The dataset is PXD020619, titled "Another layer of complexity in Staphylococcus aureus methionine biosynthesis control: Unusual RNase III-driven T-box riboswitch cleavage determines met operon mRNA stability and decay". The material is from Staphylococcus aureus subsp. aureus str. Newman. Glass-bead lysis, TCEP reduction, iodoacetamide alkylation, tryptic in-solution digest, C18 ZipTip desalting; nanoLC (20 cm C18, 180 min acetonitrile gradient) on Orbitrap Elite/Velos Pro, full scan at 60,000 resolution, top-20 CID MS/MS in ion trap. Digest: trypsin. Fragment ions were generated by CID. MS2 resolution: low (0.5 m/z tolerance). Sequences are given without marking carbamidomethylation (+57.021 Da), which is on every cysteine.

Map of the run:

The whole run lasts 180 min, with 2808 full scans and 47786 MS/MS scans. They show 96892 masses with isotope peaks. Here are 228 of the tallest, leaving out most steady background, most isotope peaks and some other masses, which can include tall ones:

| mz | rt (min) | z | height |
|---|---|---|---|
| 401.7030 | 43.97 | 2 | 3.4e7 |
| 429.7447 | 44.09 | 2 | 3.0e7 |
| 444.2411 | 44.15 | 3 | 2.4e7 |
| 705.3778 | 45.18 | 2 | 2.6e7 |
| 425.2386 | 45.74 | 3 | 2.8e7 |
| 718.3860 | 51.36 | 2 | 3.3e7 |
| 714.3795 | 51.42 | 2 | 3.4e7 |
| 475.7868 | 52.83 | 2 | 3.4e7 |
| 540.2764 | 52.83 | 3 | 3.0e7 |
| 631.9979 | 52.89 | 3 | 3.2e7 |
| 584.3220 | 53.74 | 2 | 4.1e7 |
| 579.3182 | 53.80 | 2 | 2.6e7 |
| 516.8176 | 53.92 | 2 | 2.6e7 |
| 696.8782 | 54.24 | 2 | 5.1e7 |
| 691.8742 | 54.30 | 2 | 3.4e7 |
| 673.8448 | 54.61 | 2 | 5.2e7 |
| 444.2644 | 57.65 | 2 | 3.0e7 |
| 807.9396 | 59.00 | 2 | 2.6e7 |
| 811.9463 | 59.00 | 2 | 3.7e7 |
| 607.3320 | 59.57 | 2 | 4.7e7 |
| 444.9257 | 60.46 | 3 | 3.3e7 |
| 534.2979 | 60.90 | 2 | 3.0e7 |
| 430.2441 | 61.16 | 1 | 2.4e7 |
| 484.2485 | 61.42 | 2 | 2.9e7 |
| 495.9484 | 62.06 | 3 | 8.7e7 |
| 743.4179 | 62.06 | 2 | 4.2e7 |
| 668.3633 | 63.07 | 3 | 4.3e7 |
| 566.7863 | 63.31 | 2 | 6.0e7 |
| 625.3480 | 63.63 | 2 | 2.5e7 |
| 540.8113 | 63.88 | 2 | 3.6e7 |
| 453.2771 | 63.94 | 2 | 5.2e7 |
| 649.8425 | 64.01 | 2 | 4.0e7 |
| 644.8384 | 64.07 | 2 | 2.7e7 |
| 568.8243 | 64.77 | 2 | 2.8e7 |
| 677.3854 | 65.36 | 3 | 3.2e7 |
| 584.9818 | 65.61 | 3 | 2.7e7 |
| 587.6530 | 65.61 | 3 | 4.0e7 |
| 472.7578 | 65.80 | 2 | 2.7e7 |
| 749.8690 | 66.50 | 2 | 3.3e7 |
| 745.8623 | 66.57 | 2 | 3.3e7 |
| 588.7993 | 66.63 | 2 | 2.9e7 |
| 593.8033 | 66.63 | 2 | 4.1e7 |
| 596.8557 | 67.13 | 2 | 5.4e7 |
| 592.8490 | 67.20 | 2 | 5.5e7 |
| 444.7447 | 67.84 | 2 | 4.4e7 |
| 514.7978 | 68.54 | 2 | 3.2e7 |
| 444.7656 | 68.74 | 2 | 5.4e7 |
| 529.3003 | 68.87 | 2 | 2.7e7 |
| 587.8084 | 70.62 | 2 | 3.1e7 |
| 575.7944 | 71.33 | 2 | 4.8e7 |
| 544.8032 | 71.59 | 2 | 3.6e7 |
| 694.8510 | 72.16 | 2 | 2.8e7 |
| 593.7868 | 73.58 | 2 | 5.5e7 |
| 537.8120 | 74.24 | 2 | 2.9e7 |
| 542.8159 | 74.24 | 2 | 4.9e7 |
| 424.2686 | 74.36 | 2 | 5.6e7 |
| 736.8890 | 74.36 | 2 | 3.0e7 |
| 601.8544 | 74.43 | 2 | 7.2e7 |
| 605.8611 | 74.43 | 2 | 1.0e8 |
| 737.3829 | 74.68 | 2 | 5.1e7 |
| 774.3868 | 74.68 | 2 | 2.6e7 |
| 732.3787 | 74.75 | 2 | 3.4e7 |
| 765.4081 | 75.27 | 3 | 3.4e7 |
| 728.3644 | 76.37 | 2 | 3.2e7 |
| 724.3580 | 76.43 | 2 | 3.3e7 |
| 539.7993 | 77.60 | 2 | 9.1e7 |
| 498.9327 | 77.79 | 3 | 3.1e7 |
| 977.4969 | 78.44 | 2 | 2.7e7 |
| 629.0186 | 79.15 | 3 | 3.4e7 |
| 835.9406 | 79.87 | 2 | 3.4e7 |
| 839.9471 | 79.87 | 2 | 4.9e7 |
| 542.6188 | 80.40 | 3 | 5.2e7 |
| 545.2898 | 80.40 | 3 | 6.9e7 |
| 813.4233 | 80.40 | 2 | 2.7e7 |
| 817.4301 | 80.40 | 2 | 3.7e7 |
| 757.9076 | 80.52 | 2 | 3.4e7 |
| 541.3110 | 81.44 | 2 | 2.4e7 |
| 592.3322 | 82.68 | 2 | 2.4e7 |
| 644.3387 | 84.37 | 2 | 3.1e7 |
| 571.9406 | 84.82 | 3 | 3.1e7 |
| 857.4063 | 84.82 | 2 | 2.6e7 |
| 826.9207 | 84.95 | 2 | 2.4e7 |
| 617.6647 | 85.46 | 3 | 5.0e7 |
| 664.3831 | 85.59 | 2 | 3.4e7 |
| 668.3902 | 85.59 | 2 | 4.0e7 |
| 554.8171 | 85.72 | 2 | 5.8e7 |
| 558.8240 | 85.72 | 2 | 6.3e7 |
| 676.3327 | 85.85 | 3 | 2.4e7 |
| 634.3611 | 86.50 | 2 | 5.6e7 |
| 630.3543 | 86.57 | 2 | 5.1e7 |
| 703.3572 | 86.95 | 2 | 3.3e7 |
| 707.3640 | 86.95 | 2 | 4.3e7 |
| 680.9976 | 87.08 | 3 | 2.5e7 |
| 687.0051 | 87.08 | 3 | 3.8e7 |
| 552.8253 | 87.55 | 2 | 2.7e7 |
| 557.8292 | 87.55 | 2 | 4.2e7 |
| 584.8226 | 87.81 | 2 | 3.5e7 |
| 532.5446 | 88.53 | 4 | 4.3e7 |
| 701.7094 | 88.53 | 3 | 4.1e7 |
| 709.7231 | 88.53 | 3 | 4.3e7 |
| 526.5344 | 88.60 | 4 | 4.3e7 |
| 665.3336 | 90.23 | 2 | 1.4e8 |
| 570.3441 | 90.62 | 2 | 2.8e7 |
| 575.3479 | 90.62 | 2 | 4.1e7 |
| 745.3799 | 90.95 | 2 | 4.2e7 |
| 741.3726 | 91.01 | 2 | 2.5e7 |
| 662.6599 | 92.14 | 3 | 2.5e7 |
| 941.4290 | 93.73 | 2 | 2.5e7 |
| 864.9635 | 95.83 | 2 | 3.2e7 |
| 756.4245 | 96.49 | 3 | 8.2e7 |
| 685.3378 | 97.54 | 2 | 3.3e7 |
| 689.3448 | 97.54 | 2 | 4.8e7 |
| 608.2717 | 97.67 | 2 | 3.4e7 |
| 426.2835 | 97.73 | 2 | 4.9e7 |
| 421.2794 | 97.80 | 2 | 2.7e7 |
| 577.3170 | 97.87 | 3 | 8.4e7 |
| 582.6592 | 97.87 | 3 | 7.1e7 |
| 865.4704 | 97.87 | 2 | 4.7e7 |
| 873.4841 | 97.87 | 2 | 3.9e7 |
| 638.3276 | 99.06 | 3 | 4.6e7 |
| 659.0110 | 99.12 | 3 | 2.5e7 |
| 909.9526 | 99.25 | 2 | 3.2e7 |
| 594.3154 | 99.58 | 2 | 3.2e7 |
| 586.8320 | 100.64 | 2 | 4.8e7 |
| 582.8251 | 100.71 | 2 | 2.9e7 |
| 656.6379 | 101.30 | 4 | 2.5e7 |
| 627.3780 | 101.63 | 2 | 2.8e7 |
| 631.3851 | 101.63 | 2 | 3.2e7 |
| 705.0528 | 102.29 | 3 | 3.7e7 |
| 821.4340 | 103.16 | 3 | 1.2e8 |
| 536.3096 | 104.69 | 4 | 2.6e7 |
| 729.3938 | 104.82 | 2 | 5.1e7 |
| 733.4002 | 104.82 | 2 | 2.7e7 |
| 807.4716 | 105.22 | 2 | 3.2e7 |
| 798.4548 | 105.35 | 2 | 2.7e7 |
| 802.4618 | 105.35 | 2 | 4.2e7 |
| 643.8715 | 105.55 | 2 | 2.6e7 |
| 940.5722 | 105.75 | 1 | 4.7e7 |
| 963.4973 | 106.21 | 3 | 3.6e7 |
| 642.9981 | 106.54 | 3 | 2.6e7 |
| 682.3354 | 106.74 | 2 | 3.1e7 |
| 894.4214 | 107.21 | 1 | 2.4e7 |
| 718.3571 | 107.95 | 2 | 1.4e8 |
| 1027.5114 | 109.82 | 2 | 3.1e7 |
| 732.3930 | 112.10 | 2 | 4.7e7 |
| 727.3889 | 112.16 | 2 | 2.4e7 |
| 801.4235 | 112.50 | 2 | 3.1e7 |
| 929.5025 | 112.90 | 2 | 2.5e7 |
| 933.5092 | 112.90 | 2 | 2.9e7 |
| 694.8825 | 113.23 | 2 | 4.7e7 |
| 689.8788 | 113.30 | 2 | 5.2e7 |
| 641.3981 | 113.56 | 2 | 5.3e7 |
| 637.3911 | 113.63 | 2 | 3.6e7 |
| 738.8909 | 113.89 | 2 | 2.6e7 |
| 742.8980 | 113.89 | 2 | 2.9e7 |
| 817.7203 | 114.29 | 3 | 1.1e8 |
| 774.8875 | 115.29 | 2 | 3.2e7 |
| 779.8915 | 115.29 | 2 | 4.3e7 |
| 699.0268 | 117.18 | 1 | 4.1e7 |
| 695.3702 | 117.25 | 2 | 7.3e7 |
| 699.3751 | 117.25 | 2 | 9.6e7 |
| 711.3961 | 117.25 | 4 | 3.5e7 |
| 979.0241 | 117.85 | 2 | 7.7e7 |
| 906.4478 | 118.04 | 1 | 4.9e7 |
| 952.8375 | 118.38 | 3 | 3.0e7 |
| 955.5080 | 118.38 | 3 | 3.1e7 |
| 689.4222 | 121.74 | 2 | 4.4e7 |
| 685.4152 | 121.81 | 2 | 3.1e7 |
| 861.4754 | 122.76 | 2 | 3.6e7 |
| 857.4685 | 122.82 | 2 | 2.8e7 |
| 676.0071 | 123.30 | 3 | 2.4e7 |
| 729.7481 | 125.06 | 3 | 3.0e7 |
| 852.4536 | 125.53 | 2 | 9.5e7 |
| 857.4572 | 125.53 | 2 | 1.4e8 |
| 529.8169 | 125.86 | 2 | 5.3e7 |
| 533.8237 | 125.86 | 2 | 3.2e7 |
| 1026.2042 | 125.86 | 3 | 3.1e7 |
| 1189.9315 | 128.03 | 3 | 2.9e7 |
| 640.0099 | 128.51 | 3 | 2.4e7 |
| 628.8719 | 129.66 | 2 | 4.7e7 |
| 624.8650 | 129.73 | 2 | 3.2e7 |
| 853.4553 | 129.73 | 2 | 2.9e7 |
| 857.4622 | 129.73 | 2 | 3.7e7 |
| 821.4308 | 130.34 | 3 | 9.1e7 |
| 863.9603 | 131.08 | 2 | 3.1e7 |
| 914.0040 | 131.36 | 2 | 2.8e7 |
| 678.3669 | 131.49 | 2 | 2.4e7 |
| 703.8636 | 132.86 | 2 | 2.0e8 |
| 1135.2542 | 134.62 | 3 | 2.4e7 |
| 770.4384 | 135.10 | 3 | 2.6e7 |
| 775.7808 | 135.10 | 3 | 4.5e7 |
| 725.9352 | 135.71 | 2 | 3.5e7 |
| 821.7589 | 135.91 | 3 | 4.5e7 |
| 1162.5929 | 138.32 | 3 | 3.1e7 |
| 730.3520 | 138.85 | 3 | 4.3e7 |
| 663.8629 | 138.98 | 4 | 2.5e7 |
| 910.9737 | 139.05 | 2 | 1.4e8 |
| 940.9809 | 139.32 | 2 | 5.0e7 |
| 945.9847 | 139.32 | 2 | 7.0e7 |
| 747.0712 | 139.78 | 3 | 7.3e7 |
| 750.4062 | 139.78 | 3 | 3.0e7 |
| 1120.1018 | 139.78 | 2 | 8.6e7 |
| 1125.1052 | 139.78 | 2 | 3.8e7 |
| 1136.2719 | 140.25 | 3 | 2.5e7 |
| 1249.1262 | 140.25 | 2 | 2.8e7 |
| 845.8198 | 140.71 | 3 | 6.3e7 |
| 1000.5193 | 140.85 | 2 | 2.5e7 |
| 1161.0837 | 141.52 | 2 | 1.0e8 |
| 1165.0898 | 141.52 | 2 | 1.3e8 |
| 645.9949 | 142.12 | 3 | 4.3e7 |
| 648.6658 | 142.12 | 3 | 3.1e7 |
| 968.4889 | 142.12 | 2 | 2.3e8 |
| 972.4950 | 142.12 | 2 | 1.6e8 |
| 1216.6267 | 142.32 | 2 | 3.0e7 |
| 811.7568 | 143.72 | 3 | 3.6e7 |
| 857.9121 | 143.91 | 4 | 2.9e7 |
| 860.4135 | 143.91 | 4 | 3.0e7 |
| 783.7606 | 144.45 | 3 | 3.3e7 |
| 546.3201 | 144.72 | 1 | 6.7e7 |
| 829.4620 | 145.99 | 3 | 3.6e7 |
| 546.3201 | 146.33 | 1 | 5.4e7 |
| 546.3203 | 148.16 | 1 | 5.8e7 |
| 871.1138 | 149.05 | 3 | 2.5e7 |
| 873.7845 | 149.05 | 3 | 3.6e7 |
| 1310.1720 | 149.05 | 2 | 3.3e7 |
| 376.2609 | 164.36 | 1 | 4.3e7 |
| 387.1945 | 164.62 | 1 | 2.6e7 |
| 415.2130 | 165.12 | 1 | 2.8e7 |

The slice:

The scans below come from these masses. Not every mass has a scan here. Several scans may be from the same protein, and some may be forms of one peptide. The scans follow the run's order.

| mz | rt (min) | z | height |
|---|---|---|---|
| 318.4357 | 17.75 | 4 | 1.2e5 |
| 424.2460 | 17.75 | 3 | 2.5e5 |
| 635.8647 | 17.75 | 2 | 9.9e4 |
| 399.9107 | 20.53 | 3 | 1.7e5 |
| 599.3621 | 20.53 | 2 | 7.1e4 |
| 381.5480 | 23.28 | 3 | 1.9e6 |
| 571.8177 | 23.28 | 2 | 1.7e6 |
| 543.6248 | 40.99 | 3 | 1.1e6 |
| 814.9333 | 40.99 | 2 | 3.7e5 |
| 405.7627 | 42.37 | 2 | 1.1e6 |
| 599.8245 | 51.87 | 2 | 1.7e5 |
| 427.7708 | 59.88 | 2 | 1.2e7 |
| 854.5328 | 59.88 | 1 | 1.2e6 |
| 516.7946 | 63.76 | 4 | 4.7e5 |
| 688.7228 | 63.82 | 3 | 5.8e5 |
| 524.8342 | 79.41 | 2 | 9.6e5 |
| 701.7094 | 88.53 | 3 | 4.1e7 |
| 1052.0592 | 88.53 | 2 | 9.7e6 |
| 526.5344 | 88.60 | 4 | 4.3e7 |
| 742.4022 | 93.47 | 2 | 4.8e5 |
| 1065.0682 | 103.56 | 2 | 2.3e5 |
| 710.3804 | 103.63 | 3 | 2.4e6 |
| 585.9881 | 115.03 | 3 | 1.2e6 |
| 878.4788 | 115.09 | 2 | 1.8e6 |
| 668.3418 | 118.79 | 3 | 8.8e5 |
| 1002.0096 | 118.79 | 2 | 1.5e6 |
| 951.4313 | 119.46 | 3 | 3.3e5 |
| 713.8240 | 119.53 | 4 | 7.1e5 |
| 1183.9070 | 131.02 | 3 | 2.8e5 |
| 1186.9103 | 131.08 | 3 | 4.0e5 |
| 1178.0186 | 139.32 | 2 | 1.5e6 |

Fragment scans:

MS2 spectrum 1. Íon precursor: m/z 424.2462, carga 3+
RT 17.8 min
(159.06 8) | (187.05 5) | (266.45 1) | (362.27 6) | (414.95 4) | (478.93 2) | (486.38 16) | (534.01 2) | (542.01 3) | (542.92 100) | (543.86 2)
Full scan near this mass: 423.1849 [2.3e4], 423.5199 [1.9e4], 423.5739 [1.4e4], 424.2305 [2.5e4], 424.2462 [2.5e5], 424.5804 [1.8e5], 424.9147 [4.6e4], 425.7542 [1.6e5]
Leading candidate: SVIGRPETQRK [high, 90%]
Source protein: Large ribosomal subunit protein uL30 (rpmD, A6QJ74)
Assigned peaks:
y9^2+: 542.92
y8^2+: 486.38
a2: 159.06
b2: 187.05

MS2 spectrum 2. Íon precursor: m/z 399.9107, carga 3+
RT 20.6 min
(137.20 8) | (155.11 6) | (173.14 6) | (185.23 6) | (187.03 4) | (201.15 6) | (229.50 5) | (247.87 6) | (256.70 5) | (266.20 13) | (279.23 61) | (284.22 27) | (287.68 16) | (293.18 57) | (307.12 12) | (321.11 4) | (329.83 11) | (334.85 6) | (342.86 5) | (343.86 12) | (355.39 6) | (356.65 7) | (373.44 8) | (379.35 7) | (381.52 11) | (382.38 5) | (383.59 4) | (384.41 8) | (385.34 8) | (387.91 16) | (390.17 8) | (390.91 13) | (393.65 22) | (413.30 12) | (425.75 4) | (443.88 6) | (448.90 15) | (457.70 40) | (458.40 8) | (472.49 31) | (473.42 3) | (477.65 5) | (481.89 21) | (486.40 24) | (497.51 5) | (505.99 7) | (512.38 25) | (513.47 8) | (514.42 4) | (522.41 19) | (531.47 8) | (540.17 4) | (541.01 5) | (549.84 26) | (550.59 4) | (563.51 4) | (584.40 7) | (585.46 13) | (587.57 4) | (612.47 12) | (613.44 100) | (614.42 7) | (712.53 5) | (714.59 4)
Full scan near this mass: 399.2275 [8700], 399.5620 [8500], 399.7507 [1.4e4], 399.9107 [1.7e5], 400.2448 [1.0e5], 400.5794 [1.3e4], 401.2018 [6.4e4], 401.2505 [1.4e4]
Leading candidate: VK[+8.0142]HLVTVEEK[+8.0142] [very high, 99%]
Source protein: Large ribosomal subunit protein uL30 (rpmD, A6QJ74)
Assigned peaks:
y5: 613.44
b5^2+: 293.18
b8^2+: 457.70
y2: 284.22
y9^2+: 549.84
y4: 512.38
b4: 486.40
y8^2+: 481.89
b9^2+: 522.41
b8-H2O^2+: 448.90
b5: 585.46
y2-H2O: 266.20
b6^2+: 343.86
y5^2+: 307.12
y3: 413.30
y1-H2O: 137.20
y4 isotope: 513.47
b3: 373.44
y5 isotope: 614.42
y1: 155.11
y6: 712.53

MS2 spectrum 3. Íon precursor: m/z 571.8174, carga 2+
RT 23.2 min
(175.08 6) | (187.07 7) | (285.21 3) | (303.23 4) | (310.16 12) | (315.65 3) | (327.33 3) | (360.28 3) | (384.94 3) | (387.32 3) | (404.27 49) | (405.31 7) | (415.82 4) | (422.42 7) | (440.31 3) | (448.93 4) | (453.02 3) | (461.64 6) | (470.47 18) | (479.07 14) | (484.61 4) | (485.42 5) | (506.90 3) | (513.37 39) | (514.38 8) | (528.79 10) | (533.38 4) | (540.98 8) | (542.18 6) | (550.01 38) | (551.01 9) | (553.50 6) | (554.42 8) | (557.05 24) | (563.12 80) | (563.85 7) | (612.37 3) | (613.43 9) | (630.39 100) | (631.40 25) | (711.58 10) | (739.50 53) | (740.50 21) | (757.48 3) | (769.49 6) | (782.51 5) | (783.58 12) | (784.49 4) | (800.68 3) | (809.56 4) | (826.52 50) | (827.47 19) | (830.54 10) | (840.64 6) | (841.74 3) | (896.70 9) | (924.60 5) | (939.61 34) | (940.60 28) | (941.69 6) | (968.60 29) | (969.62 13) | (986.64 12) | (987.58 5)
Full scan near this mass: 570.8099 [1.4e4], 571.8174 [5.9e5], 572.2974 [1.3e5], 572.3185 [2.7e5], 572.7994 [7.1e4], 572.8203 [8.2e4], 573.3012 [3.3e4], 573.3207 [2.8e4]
Compared with scan 1, the neutral mass is about 128.10 Da lighter. The peaks in common include scan 1's b2. Moved by the same mass, divided by the ion's charge: scan 1's y8^2+ to 422.42 (y7^2+ here), y9^2+ to 479.07 (y8^2+ here).
Leading candidate: SVIGRPETQR [very high, 99%]
Source protein: Large ribosomal subunit protein uL30 (rpmD, A6QJ74)
Assigned peaks:
y5: 630.39
p-H2O^2+: 563.12
b7: 739.50
y3: 404.27
b5: 513.37
b9: 968.60
y5 isotope: 631.40
b7 isotope: 740.50
y8^2+: 479.07
b9 isotope: 969.62
y5-NH3: 613.43
b5 isotope: 514.38
y7^2+: 422.42
y3 isotope: 405.31
b2: 187.07
y1: 175.08
y6-NH3: 769.49
b8: 840.64
a5: 485.42
y2: 303.23
y4: 533.38
y5-H2O: 612.37
y2-H2O: 285.21
y3-NH3: 387.32
b8 isotope: 841.74

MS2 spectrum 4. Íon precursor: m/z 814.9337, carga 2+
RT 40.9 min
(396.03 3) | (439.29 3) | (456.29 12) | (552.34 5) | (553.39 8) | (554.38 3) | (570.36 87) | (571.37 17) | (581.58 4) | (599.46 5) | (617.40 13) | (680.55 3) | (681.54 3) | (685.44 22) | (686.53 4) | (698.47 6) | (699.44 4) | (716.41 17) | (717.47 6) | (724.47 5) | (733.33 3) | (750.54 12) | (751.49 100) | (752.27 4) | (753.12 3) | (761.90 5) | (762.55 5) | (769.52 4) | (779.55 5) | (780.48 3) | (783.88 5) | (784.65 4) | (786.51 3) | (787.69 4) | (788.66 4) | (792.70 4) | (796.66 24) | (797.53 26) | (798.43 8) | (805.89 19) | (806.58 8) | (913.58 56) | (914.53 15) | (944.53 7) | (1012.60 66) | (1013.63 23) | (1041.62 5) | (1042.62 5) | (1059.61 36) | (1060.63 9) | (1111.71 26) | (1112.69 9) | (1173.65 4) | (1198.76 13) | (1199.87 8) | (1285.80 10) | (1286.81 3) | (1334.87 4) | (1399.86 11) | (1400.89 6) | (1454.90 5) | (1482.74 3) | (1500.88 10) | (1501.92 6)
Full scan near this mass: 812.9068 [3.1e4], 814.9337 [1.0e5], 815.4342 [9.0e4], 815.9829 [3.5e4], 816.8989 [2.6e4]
Leading candidate: KTNSSVVVEDNPAIR [very high, 99%]
Source protein: Large ribosomal subunit protein uL30 (rpmD, A6QJ74)
Assigned peaks:
y5: 570.36
y9: 1012.60
y8: 913.58
b10: 1059.61
y10: 1111.71
b8-H2O: 797.53
y9 isotope: 1013.63
y6: 685.44
p-H2O^2+: 805.89
y5 isotope: 571.37
b7: 716.41
y8 isotope: 914.53
y11: 1198.76
b6: 617.40
y4: 456.29
y13: 1399.86
y14: 1500.88
y12: 1285.80
y10 isotope: 1112.69
b10 isotope: 1060.63
y5-NH3: 553.39
y11 isotope: 1199.87
b9: 944.53
b7-H2O: 698.47
y13 isotope: 1400.89
y14 isotope: 1501.92
b7 isotope: 717.47
y5-H2O: 552.34
b6-H2O: 599.46
b10-NH3: 1042.62
b14: 1454.90
b10-H2O: 1041.62
y6 isotope: 686.53
b11: 1173.65
y12 isotope: 1286.81
y5-NH3 isotope: 554.38
y14-H2O: 1482.74
y4-NH3: 439.29

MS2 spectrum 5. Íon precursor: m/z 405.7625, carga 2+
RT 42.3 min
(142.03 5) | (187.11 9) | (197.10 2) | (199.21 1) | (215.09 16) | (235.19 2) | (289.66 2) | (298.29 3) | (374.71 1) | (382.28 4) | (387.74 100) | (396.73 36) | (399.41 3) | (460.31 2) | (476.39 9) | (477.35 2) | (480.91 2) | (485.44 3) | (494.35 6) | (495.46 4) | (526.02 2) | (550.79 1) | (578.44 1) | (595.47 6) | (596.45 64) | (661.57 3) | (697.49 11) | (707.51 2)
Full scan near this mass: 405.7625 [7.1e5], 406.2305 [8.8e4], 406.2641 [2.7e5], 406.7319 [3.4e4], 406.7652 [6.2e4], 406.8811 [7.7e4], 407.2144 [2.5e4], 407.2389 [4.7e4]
Leading candidate: ITTIGGIK[+8.0142] [very high, 99%]
Source protein: Preprotein translocase, YajC subunit (NWMN_1540, A0A0H3KGW9)
Assigned peaks:
y6: 596.45
p-H2O^2+: 396.73
b2: 215.09
y7: 697.49
a2: 187.11
y4: 382.28
b3-H2O: 298.29
y6-H2O: 578.44

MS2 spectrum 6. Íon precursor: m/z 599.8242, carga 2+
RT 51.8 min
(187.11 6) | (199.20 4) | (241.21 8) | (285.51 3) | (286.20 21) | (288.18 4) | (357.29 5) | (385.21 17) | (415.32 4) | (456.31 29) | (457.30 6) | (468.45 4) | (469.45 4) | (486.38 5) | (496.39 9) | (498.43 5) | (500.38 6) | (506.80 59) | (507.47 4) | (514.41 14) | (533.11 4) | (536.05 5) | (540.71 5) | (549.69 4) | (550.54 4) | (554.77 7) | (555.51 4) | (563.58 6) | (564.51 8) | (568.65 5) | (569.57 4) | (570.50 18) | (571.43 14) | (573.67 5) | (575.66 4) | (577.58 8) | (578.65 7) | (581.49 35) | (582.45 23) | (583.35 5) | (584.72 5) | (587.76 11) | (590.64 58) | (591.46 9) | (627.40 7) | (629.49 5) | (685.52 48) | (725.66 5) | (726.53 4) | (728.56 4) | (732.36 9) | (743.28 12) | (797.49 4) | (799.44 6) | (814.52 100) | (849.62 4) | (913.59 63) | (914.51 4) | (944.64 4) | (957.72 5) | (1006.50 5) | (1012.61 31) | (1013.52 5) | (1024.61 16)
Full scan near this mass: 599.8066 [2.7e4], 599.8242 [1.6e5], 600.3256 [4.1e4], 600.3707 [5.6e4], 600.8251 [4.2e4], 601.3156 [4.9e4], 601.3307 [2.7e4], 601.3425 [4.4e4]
Compared with scan 4, this peptide measures about 430.22 Da lighter. The peaks in common include that scan's y4, y5, y6, y8 and y9. Moved by the same mass: that scan's b6 to 187.11 (b2 here), b7 to 286.20 (b3 here), b9 to 514.41 (b5 here), b10 to 629.49 (b6 here), b11 to 743.28 (b7 here).
Leading candidate: SVVVEDNPAIR [very high, 99%]
Source protein: Large ribosomal subunit protein uL30 (rpmD, A6QJ74)
Assigned peaks:
y7: 814.52
y8: 913.59
y9^2+: 506.80
p-H2O^2+: 590.64
y6: 685.52
y9: 1012.61
y4: 456.31
b3: 286.20
y5: 570.50
b4: 385.21
b10: 1024.61
b5: 514.41
b7: 743.28
b5-H2O: 496.39
b2: 187.11
a4: 357.29
b10-H2O: 1006.50
a5: 486.38
y9 isotope: 1013.52
b6: 629.49
y7-NH3: 797.49
y2: 288.18
y8 isotope: 914.51

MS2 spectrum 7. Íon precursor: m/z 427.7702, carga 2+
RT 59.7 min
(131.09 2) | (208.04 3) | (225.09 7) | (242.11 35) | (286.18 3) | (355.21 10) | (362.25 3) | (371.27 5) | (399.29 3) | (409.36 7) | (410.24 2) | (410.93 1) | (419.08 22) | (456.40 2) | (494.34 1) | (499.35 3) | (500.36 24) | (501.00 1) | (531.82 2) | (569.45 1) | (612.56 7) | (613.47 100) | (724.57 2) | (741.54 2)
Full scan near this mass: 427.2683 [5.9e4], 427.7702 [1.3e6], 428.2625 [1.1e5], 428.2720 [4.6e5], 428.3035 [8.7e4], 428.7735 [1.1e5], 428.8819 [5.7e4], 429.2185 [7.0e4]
Leading candidate: LQITLTR[+10.0083] [very high, 99%]
Source protein: Large ribosomal subunit protein uL30 (rpmD, A6QJ74)
Assigned peaks:
y5: 613.47
b2: 242.11
y4: 500.36
p-H2O^2+: 419.08
b3: 355.21
b2-NH3: 225.09
y6^2+: 371.27
y3: 399.29
y2: 286.18
y6-H2O^2+: 362.25
y6-NH3: 724.57
b4: 456.40
y6: 741.54
b5: 569.45

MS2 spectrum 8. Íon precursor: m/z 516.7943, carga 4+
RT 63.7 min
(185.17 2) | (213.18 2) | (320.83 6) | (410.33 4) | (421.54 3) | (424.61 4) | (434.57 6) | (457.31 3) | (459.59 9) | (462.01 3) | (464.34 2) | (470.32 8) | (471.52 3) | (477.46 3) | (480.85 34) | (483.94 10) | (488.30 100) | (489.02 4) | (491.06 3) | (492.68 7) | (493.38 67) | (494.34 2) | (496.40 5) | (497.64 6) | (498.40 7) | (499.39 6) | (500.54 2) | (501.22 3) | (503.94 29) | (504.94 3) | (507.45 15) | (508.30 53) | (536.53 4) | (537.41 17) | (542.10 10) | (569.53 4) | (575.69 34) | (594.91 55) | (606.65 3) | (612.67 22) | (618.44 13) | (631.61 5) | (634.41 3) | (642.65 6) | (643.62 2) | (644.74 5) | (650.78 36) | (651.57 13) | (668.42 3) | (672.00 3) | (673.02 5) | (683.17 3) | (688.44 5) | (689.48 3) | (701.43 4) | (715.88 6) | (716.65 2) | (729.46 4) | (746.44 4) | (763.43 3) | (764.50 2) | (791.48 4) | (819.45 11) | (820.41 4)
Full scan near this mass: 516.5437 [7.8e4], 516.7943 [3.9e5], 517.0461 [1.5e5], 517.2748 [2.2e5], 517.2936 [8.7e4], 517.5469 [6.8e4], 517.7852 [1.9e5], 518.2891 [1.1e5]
Leading candidate: NPQTGK[+8.0142]EIDIPASK[+8.0142]VPAFK[+8.0142] [very high, 99%]
Source protein: DNA-binding protein HU (hup, Q99U17)
Assigned peaks:
y11^2+: 594.91
y18^3+: 650.78
y16^3+: 575.69
y9^2+: 480.85
y10^2+: 537.41
y17^3+: 618.44
y15^3+: 542.10
y4: 470.32
y4 isotope: 471.52
b6: 634.41
b7: 763.43

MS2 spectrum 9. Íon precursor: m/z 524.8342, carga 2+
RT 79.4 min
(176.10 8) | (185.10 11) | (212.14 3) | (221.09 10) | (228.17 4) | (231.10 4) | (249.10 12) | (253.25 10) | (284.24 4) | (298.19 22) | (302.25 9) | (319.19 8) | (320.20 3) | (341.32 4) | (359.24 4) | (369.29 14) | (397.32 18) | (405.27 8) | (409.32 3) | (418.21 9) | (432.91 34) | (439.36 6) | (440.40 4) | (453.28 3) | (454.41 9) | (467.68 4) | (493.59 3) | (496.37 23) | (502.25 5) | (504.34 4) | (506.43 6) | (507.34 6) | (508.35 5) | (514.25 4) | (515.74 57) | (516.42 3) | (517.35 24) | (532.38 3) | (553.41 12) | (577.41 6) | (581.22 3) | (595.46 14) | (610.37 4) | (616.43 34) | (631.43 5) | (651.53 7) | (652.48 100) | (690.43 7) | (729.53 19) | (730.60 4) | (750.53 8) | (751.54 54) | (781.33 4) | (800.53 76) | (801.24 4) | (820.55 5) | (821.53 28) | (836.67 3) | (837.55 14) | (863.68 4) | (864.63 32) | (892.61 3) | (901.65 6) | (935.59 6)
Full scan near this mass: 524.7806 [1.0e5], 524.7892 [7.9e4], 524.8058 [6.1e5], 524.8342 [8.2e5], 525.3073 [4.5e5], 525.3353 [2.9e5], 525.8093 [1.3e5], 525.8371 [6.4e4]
Leading candidate: IAIVGVGNLGK[+8.0142] [very high, 99%]
Source protein: Redox-sensing transcriptional repressor Rex (rex, A6QIP3)
Assigned peaks:
y7: 652.48
p-H2O^2+: 515.74
y8: 751.54
y9^2+: 432.91
y9: 864.63
y5: 496.37
b3: 298.19
b4: 397.32
b9: 837.55
a4: 369.29
y6: 595.46
b6: 553.41
b2: 185.10
b5: 454.41
y10: 935.59
y6-H2O: 577.41
y4: 439.36
b9-NH3: 820.55
b7: 610.37
y2: 212.14

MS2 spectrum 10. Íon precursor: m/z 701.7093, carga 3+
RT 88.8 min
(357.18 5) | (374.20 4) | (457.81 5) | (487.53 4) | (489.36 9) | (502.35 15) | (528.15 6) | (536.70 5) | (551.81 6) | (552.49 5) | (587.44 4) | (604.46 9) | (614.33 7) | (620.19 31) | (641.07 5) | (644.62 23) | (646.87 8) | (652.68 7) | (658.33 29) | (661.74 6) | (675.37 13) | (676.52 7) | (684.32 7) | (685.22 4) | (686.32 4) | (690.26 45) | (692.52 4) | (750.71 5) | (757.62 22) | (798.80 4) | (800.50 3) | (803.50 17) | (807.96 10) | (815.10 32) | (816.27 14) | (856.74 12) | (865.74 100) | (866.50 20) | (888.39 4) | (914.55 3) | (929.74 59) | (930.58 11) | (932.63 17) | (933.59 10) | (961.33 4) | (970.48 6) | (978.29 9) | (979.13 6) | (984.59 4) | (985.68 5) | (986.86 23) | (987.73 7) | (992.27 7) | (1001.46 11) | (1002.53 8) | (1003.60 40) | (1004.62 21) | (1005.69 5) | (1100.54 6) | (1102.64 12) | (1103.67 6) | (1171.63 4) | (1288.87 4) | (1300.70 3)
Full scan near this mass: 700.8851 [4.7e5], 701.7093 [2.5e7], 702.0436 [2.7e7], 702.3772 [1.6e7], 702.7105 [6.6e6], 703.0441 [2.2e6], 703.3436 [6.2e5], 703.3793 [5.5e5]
Leading candidate: MNKTDLINAVAEQADLTKK [very high, 99%]
Source protein: DNA-binding protein HU (hup, Q99U17)
Assigned peaks:
y16^2+: 865.74
y17^2+: 929.74
y9: 1003.60
y15^2+: 815.10
y17^3+: 620.19
y18^3+ or y6-NH3: 658.33
y18^2+: 986.86
y12^2+: 644.62
y14^2+: 757.62
y9 isotope: 1004.62
y8: 932.63
y7: 803.50
y9^2+: 502.35
y6: 675.37
y16-H2O^2+: 856.74
y10: 1102.64
b9: 1001.46
b15^2+: 807.96
y8 isotope: 933.59
y4: 489.36
y5: 604.46
b9 isotope: 1002.53
y6 isotope: 676.52
y10 isotope: 1103.67
y10^2+: 551.81
b10: 1100.54
b3-NH3: 357.18
b6-NH3: 686.32
b3: 374.20
b11: 1171.63
b12: 1300.70
y8-H2O: 914.55

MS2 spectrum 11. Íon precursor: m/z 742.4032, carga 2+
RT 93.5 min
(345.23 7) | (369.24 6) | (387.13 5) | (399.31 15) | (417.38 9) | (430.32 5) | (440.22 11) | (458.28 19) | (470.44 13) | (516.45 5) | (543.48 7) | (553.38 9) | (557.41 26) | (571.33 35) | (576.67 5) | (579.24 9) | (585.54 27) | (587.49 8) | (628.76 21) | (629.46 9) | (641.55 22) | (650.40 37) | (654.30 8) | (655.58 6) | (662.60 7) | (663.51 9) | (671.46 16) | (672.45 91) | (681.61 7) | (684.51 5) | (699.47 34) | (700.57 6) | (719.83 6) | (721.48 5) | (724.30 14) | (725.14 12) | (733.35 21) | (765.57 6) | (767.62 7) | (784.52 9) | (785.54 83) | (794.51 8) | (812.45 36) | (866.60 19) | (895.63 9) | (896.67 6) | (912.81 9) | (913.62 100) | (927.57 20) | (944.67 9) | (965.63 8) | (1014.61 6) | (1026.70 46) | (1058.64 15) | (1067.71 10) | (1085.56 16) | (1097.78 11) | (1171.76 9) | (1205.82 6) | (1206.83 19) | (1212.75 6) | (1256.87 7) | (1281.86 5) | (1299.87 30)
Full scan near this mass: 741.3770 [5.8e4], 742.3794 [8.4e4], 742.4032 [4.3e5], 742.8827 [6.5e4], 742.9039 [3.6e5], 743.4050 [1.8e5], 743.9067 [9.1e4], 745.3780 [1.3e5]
Leading candidate: AISDALQIDSATIR[+10.0083] [very high, 99%]
Source protein: Redox-sensing transcriptional repressor Rex (rex, A6QIP3)
Assigned peaks:
y8: 913.62
y6: 672.45
y7: 785.54
y9: 1026.70
y12^2+: 650.40
b8: 812.45
b6: 571.33
b7: 699.47
y12 or b13: 1299.87
y5: 557.41
y12-H2O^2+: 641.55
p-H2O^2+: 733.35
b9: 927.57
b5: 458.28
b11: 1085.56
a7: 671.46
y3: 399.31
y4: 470.44
y10: 1097.78
b5-H2O: 440.22
b11-H2O: 1067.71
b6-H2O: 553.38
y8-H2O: 895.63
a8: 784.52
b8-H2O: 794.51
y7-H2O: 767.62
a6: 543.48
b10: 1014.61
y11: 1212.75
b4-H2O: 369.24
b7 isotope: 700.57
a5: 430.32
b4: 387.13

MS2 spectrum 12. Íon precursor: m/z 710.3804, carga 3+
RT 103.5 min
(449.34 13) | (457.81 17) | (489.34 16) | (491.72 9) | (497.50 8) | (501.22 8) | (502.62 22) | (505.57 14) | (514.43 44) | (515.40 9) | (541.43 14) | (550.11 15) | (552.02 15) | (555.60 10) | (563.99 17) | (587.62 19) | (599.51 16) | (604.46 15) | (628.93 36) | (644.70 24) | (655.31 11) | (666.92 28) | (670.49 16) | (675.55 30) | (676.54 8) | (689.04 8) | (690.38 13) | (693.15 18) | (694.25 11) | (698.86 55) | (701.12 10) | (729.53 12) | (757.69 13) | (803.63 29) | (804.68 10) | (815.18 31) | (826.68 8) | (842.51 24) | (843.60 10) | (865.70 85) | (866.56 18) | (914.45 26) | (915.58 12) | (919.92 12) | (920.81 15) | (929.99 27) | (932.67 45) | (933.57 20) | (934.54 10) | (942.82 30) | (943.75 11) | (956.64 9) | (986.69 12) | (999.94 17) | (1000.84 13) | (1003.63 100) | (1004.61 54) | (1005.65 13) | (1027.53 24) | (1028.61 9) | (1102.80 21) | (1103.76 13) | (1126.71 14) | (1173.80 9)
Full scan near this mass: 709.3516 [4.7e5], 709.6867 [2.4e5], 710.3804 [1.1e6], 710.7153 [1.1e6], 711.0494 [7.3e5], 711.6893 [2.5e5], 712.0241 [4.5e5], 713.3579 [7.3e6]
Relative to scan 10, the neutral mass is about 26.01 Da heavier. Recurring here: that scan's y9, y9^2+, y10, y10^2+, y12^2+, y14^2+, y15^2+ and y16^2+. Moved by the same mass: that scan's b10 to 1126.71.
Leading candidate: [+26.0157]-MNKTDLINAVAEQADLTKK [high, 85%]
Source protein: DNA-binding protein HU (hup, Q99U17)
Assigned peaks:
y9: 1003.63
y16^2+: 865.70
y9 isotope: 1004.61
y8: 932.67
b9^2+: 514.43
y15^2+: 815.18
y6: 675.55
y7: 803.63
y12^2+: 644.70
b7: 842.51
y9^2+: 502.62
y10: 1102.80
y8 isotope: 933.57
y11^2+: 587.62
b10^2+: 563.99
b11^2+: 599.51
y4: 489.34
y5: 604.46
y10^2+: 552.02
b9-H2O^2+ or y14^3+: 505.57
b10: 1126.71
y14^2+: 757.69
y10 isotope: 1103.76
b6: 729.53
y18^2+ or y9-NH3: 986.69
y7 isotope: 804.68
y13^2+: 701.12
b7 isotope: 843.60
b8: 956.64
y11: 1173.80
y6 isotope: 676.54

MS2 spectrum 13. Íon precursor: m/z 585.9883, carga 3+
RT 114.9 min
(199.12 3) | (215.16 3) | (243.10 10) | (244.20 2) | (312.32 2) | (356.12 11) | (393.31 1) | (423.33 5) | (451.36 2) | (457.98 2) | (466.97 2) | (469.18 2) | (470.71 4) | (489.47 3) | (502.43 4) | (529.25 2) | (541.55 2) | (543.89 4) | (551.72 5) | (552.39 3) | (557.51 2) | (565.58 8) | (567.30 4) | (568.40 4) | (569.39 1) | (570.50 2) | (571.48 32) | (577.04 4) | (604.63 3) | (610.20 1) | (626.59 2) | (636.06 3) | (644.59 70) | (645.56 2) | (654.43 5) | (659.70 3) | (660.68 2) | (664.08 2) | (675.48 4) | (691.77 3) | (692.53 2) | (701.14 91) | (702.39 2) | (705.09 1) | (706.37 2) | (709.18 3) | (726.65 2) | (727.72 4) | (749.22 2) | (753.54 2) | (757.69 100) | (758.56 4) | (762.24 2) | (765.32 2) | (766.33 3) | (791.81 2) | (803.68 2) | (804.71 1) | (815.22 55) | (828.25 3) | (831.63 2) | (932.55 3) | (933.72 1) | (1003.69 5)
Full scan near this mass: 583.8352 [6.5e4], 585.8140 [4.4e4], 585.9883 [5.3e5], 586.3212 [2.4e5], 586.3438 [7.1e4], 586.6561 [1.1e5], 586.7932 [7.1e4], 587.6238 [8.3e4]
Compared with scan 12, the neutral mass is about 373.18 Da lighter. Recurring here: scan 12's y6, y8, y9, y9^2+, y12^2+, y13^2+, y14^2+ and y15^2+. Shifted by that mass: that scan's b6 to 356.12 (b3 here), b10 to 753.54 (b7 here).
Leading candidate: [+26.0157]-TDLINAVAEQADLTKK [moderate, 80%]
Source protein: DNA-binding protein HU (hup, Q99U17), if the peptide is right
Assigned peaks:
y14^2+: 757.69
y13^2+: 701.14
y12^2+: 644.59
y15^2+: 815.22
b3: 356.12
b2: 243.10
b5-H2O: 565.58
b6: 654.43
y9: 1003.69
y9^2+: 502.43
y6: 675.48
b11^2+: 577.04
y4: 489.47
y8: 932.55
y5: 604.63
a2: 215.16
b10^2+: 541.55
b7: 753.54
y8 isotope: 933.72

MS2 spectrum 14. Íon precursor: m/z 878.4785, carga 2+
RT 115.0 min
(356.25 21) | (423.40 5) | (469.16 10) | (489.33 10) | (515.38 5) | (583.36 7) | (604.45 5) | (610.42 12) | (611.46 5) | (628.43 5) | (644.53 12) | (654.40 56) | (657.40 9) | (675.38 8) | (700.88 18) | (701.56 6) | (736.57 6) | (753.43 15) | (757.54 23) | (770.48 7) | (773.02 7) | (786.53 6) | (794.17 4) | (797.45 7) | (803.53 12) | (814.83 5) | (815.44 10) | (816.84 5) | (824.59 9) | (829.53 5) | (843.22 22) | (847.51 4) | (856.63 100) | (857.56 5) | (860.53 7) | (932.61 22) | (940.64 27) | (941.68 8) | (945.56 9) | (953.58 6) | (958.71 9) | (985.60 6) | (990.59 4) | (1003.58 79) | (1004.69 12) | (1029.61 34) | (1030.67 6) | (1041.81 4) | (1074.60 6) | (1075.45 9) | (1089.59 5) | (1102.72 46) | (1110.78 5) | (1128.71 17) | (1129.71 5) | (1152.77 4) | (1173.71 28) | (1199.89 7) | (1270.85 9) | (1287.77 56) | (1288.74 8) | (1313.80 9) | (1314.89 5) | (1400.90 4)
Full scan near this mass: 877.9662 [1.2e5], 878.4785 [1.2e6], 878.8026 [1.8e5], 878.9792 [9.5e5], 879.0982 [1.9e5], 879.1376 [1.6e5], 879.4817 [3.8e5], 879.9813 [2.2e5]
Against scan 12, the neutral mass is about 373.18 Da lighter. The peaks in common include that scan's y7, y8, y9, y10, y11, y12^2+, y13^2+ and y14^2+. Moved by the same mass: that scan's b6 to 356.25 (b3 here), b8 to 583.36 (b5 here), b10 to 753.43 (b7 here).
Leading candidate: [+26.0157]-TDLINAVAEQADLTKK [high, 90%]
Source protein: DNA-binding protein HU (hup, Q99U17)
Assigned peaks:
y9: 1003.58
b6: 654.40
y12: 1287.77
y10: 1102.72
y11: 1173.71
y14^2+: 757.54
y8: 932.61
b3: 356.25
y13^2+: 700.88
b7: 753.43
y9 isotope: 1004.69
y12^2+: 644.53
y7: 803.53
y4: 489.33
b8: 824.59
y6-H2O: 657.40
y12 isotope: 1288.74
y6: 675.38
b5: 583.36
y7-NH3: 786.53
b9: 953.58
b7-NH3: 736.57
y9-H2O: 985.60
y5: 604.45
b11: 1152.77
y13: 1400.90

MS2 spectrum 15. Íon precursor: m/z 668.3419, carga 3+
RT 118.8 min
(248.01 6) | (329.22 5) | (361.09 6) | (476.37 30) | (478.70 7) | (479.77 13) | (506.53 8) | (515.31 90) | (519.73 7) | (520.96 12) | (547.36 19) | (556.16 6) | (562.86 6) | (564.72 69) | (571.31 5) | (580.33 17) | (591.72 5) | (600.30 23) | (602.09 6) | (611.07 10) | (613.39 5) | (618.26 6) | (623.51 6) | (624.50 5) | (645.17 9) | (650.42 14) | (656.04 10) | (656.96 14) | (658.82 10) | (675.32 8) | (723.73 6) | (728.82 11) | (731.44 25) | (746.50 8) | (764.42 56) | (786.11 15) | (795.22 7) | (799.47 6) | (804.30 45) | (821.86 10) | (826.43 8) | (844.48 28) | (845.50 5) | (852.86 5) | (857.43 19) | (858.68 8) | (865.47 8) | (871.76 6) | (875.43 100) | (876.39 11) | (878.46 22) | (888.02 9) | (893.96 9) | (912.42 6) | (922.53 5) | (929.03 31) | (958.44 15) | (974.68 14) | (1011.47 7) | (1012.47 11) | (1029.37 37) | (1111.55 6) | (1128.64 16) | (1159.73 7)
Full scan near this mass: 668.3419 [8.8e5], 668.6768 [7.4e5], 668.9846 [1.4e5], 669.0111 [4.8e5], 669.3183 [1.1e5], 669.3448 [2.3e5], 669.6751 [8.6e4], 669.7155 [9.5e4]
Leading candidate: [+42.0106]-MNKTDLVNAVAEQADLTK [high, 90%]; else MNK[+42.0106]TDLVNAVAEQADLTK [very low, 10%]
Source protein: a variant or close relative of DNA-binding protein HU (hup, Q99U17)
Assigned peaks, taking the likeliest candidate:
y8: 875.43
b9^2+: 515.31
b10^2+: 564.72
b14^2+: 764.42
y7: 804.30
b9: 1029.37
b17^2+: 929.03
y4: 476.37
b7: 844.48
b11^2+: 600.30
b16^2+: 878.46
y8-H2O: 857.43
y5: 547.36
y11^2+: 580.33
b10: 1128.64
b8: 958.44
y9: 974.68
b8^2+: 479.77
b13^2+: 728.82
y8 isotope: 876.39
y17^3+: 611.07
b15^2+: 821.86
b12-H2O^2+: 656.04
b7-H2O: 826.43
b9-H2O^2+: 506.53
y6: 675.32
y11: 1159.73
b9-H2O: 1011.47
y2: 248.01
b10-NH3: 1111.55
b7 isotope: 845.50
y11-H2O^2+: 571.31

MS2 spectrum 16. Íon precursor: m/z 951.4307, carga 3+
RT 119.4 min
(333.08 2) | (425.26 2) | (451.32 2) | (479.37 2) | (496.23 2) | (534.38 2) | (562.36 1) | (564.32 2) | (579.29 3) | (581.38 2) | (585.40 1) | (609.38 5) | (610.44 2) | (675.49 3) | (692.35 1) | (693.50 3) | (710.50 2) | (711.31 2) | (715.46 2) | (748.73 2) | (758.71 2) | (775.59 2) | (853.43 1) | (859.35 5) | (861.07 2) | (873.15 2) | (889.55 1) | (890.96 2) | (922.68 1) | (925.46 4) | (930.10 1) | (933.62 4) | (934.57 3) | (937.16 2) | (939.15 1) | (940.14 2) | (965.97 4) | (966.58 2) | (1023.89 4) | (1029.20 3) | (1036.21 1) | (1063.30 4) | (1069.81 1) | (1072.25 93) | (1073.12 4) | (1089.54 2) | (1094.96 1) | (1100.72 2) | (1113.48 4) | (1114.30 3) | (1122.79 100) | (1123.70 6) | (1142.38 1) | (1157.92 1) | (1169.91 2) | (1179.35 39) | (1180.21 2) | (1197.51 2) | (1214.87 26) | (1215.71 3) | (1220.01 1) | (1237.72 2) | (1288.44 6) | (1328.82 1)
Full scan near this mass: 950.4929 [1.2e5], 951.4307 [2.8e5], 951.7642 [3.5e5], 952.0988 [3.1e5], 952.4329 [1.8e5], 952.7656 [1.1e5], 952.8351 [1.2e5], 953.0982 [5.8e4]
Leading candidate: YNFAITPDWNDYDTFVDMK[+8.0142]EHGR[+10.0083] [very high, 99%]
Source protein: Probable quinol oxidase subunit 1 (qoxB, Q99V37)
Assigned peaks:
y18^2+: 1122.79
y17^2+: 1072.25
y19^2+: 1179.35
y20^2+: 1214.87
b5: 609.38
y15^2+: 965.97
b4: 496.23
b3: 425.26
b6: 710.50
y6: 775.59
b5 isotope: 610.44

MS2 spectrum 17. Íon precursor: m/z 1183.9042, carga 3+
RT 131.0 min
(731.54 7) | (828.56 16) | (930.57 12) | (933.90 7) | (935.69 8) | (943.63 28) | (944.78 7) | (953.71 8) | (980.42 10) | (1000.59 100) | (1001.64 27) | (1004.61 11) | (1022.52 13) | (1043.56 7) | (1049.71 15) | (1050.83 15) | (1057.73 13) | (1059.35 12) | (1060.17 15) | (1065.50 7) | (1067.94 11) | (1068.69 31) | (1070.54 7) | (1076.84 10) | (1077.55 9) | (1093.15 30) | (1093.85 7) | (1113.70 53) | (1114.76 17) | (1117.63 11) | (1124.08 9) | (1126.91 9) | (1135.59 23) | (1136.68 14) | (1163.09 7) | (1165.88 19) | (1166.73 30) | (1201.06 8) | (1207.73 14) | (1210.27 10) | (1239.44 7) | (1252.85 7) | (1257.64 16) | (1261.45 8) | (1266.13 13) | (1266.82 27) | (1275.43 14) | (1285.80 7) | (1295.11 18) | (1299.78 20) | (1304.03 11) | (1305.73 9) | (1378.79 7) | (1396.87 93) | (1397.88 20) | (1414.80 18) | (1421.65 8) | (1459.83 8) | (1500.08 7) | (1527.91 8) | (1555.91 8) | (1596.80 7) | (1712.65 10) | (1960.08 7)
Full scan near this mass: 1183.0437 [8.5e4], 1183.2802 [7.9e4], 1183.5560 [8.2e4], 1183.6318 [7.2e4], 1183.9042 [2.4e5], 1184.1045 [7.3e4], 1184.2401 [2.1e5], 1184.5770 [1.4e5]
Leading candidate: EQSNIEHIAIGWQSEGN[+0.9840]TGTPWLGPDVQDLTR [low, 55%]; else EQSNIEHIAIGWQSEGNTGTPWLGPDVQDLTR selected as M+1 [very low, 15%]; else EQSNIEHIAIGWQ[+0.9840]SEGNTGTPWLGPDVQDLTR [very low, 10%]
Source protein: Coproporphyrin III ferrochelatase (cpfC, P64124), if the peptide is right
Assigned peaks, taking the likeliest candidate:
y9: 1000.59
y12: 1396.87
y10: 1113.70
b20-H2O^2+: 1068.69
y8: 943.63
y9 isotope: 1001.64
b23-H2O^2+: 1266.82
b10: 1135.59
y11: 1299.78
y12 isotope: 1397.88
y10 isotope: 1114.76
y7-H2O or y15^2+: 828.56
b10 isotope: 1136.68
b9 or y19^2+: 1022.52
b9-H2O: 1004.61
b22-H2O^2+: 1210.27
b20^2+: 1077.55
b27^2+: 1459.83
y6: 731.54
y8 isotope: 944.78

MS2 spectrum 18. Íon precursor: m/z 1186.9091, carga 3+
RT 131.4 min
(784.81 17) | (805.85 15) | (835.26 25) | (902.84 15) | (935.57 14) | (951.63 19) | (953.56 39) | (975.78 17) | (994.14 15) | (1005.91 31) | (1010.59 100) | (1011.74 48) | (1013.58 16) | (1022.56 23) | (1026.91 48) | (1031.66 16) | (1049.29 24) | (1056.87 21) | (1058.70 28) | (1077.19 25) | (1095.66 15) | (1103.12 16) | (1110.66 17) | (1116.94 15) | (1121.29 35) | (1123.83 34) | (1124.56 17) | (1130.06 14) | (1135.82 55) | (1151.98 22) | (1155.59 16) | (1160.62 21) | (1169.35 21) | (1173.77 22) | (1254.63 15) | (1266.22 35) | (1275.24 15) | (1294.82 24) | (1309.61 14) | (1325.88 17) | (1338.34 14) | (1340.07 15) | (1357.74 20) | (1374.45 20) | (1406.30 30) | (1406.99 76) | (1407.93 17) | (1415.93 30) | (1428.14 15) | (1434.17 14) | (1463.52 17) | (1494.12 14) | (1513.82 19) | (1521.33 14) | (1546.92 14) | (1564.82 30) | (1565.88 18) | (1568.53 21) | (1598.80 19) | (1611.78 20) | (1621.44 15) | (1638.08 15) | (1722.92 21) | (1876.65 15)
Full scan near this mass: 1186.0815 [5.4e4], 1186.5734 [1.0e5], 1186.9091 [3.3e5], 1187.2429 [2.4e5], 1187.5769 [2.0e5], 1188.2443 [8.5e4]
Leading candidate: EQSNIEHIAIGWQSEGNTGTPWLGPDVQDLTR[+10.0083] [high, 90%]
Source protein: Coproporphyrin III ferrochelatase (cpfC, P64124)
Assigned peaks:
y9: 1010.59
y12: 1406.99
b10: 1135.82
y9 isotope: 1011.74
y19^2+ or b19^2+: 1026.91
y8: 953.56
b23-H2O^2+: 1266.22
y10: 1123.83
y14: 1564.82
b20^2+: 1077.19
b24-H2O^2+: 1294.82
b9: 1022.56
b15: 1722.92
b8: 951.63
y14 isotope: 1565.88
y12 isotope: 1407.93
b23^2+: 1275.24
y8-H2O: 935.57
y14-H2O: 1546.92
y11: 1309.61

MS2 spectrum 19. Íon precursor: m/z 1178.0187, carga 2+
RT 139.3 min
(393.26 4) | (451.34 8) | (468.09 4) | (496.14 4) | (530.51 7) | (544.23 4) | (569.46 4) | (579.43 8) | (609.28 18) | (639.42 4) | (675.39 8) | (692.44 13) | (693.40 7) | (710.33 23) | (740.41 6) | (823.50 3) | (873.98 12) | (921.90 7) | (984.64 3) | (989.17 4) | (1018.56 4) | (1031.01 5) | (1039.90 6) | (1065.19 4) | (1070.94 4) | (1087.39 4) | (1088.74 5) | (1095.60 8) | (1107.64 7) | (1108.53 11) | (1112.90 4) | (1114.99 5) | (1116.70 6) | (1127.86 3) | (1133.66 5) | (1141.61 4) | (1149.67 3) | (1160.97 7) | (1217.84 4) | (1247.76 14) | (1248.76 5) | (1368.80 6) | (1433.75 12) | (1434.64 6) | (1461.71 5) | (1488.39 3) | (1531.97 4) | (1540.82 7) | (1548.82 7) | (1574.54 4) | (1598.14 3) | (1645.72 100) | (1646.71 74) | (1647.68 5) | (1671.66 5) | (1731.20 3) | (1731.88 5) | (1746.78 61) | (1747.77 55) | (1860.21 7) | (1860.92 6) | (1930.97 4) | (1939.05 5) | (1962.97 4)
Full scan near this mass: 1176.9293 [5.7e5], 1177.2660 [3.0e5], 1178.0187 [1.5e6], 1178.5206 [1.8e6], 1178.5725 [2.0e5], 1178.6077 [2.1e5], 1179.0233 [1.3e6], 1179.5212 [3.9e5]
Relative to scan 16, this peptide measures about 497.25 Da lighter. The peaks in common include scan 16's b4, b5 and b6. Moved by the same mass, divided by the ion's charge: that scan's y17^2+ to 823.50 (y13^2+ here), y18^2+ to 873.98 (y14^2+ here).
Leading candidate: YNFAITPDWNDYDTFVDMK [very high, 99%]
Source protein: Probable quinol oxidase subunit 1 (qoxB, Q99V37)
Assigned peaks:
y13: 1645.72
y13 isotope: 1646.71
y14: 1746.78
y14 isotope: 1747.77
b6: 710.33
b5: 609.28
y10: 1247.76
b6-H2O: 692.44
y14^2+: 873.98
y11: 1433.75
b9: 1108.53
y12: 1548.82
y6: 740.41
y11 isotope: 1434.64
y10 isotope: 1248.76
y9: 1133.66
b16: 1962.97
y16: 1930.97
y8: 1018.56
y5: 639.42
y3: 393.26
b4: 496.14
y13^2+: 823.50

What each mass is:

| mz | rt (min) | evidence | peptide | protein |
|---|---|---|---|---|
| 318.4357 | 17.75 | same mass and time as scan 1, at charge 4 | SVIGRPETQRK | rpmD |
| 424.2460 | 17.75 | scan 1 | SVIGRPETQRK | rpmD |
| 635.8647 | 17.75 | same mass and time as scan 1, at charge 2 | SVIGRPETQRK | rpmD |
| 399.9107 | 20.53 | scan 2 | VK[+8.0142]HLVTVEEK[+8.0142] | rpmD |
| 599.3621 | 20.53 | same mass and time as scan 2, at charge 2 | VK[+8.0142]HLVTVEEK[+8.0142] | rpmD |
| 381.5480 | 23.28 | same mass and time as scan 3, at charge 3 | SVIGRPETQR | rpmD |
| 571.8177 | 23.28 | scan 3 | SVIGRPETQR | rpmD |
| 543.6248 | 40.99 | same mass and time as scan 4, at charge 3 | KTNSSVVVEDNPAIR | rpmD |
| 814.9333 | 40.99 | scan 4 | KTNSSVVVEDNPAIR | rpmD |
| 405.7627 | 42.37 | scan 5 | ITTIGGIK[+8.0142] | Preprotein translocase, YajC subunit (A0A0H3KGW9) |
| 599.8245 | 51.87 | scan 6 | SVVVEDNPAIR | rpmD |
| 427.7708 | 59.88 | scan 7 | LQITLTR[+10.0083] | rpmD |
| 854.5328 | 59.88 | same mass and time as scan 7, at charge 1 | LQITLTR[+10.0083] | rpmD |
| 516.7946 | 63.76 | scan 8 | NPQTGK[+8.0142]EIDIPASK[+8.0142]VPAFK[+8.0142] | hup |
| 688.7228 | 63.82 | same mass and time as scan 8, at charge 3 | NPQTGK[+8.0142]EIDIPASK[+8.0142]VPAFK[+8.0142] | hup |
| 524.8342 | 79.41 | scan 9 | IAIVGVGNLGK[+8.0142] | rex |
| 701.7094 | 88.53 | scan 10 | MNKTDLINAVAEQADLTKK | hup |
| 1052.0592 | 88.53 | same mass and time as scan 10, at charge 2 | MNKTDLINAVAEQADLTKK | hup |
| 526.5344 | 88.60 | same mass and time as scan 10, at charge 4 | MNKTDLINAVAEQADLTKK | hup |
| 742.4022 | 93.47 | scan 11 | AISDALQIDSATIR[+10.0083] | rex |
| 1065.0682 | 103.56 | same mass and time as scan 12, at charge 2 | [+26.0157]-MNKTDLINAVAEQADLTKK | hup |
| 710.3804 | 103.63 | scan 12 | [+26.0157]-MNKTDLINAVAEQADLTKK | hup |
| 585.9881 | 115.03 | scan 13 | [+26.0157]-TDLINAVAEQADLTKK (uncertain) | hup, if the peptide is right |
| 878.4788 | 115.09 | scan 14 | [+26.0157]-TDLINAVAEQADLTKK | hup |
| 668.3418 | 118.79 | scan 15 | [+42.0106]-MNKTDLVNAVAEQADLTK (site uncertain) | a variant or close relative of hup |
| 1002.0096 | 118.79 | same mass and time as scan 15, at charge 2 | [+42.0106]-MNKTDLVNAVAEQADLTK (site uncertain) | a variant or close relative of hup |
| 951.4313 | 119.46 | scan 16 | YNFAITPDWNDYDTFVDMK[+8.0142]EHGR[+10.0083] | qoxB |
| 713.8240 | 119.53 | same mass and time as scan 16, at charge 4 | YNFAITPDWNDYDTFVDMK[+8.0142]EHGR[+10.0083] | qoxB |
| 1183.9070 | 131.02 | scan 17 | EQSNIEHIAIGWQSEGN[+0.9840]TGTPWLGPDVQDLTR (uncertain) | cpfC, if the peptide is right |
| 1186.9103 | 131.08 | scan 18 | EQSNIEHIAIGWQSEGNTGTPWLGPDVQDLTR[+10.0083] | cpfC |
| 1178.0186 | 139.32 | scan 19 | YNFAITPDWNDYDTFVDMK | qoxB |

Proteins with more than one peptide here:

- Scans 1, 2, 3, 4, 6 and 7: 6 peptides of Large ribosomal subunit protein uL30 (rpmD, A6QJ74). These scans cover residues 4-21, 30-44 and 50-59 of its 59 residues.
- Scans 8, 10, 12, 14 and 15: 4 peptides of DNA-binding protein HU (hup, Q99U17) or of its close relatives. Scan 13 may belong here too.
- Scans 9 and 11: 2 peptides of Redox-sensing transcriptional repressor Rex (rex, A6QIP3). These scans cover residues 37-50 and 87-97 of its 211 residues.
- Scans 16 and 19: 2 peptides of Probable quinol oxidase subunit 1 (qoxB, Q99V37). These scans cover residues 547-569 of its 662 residues.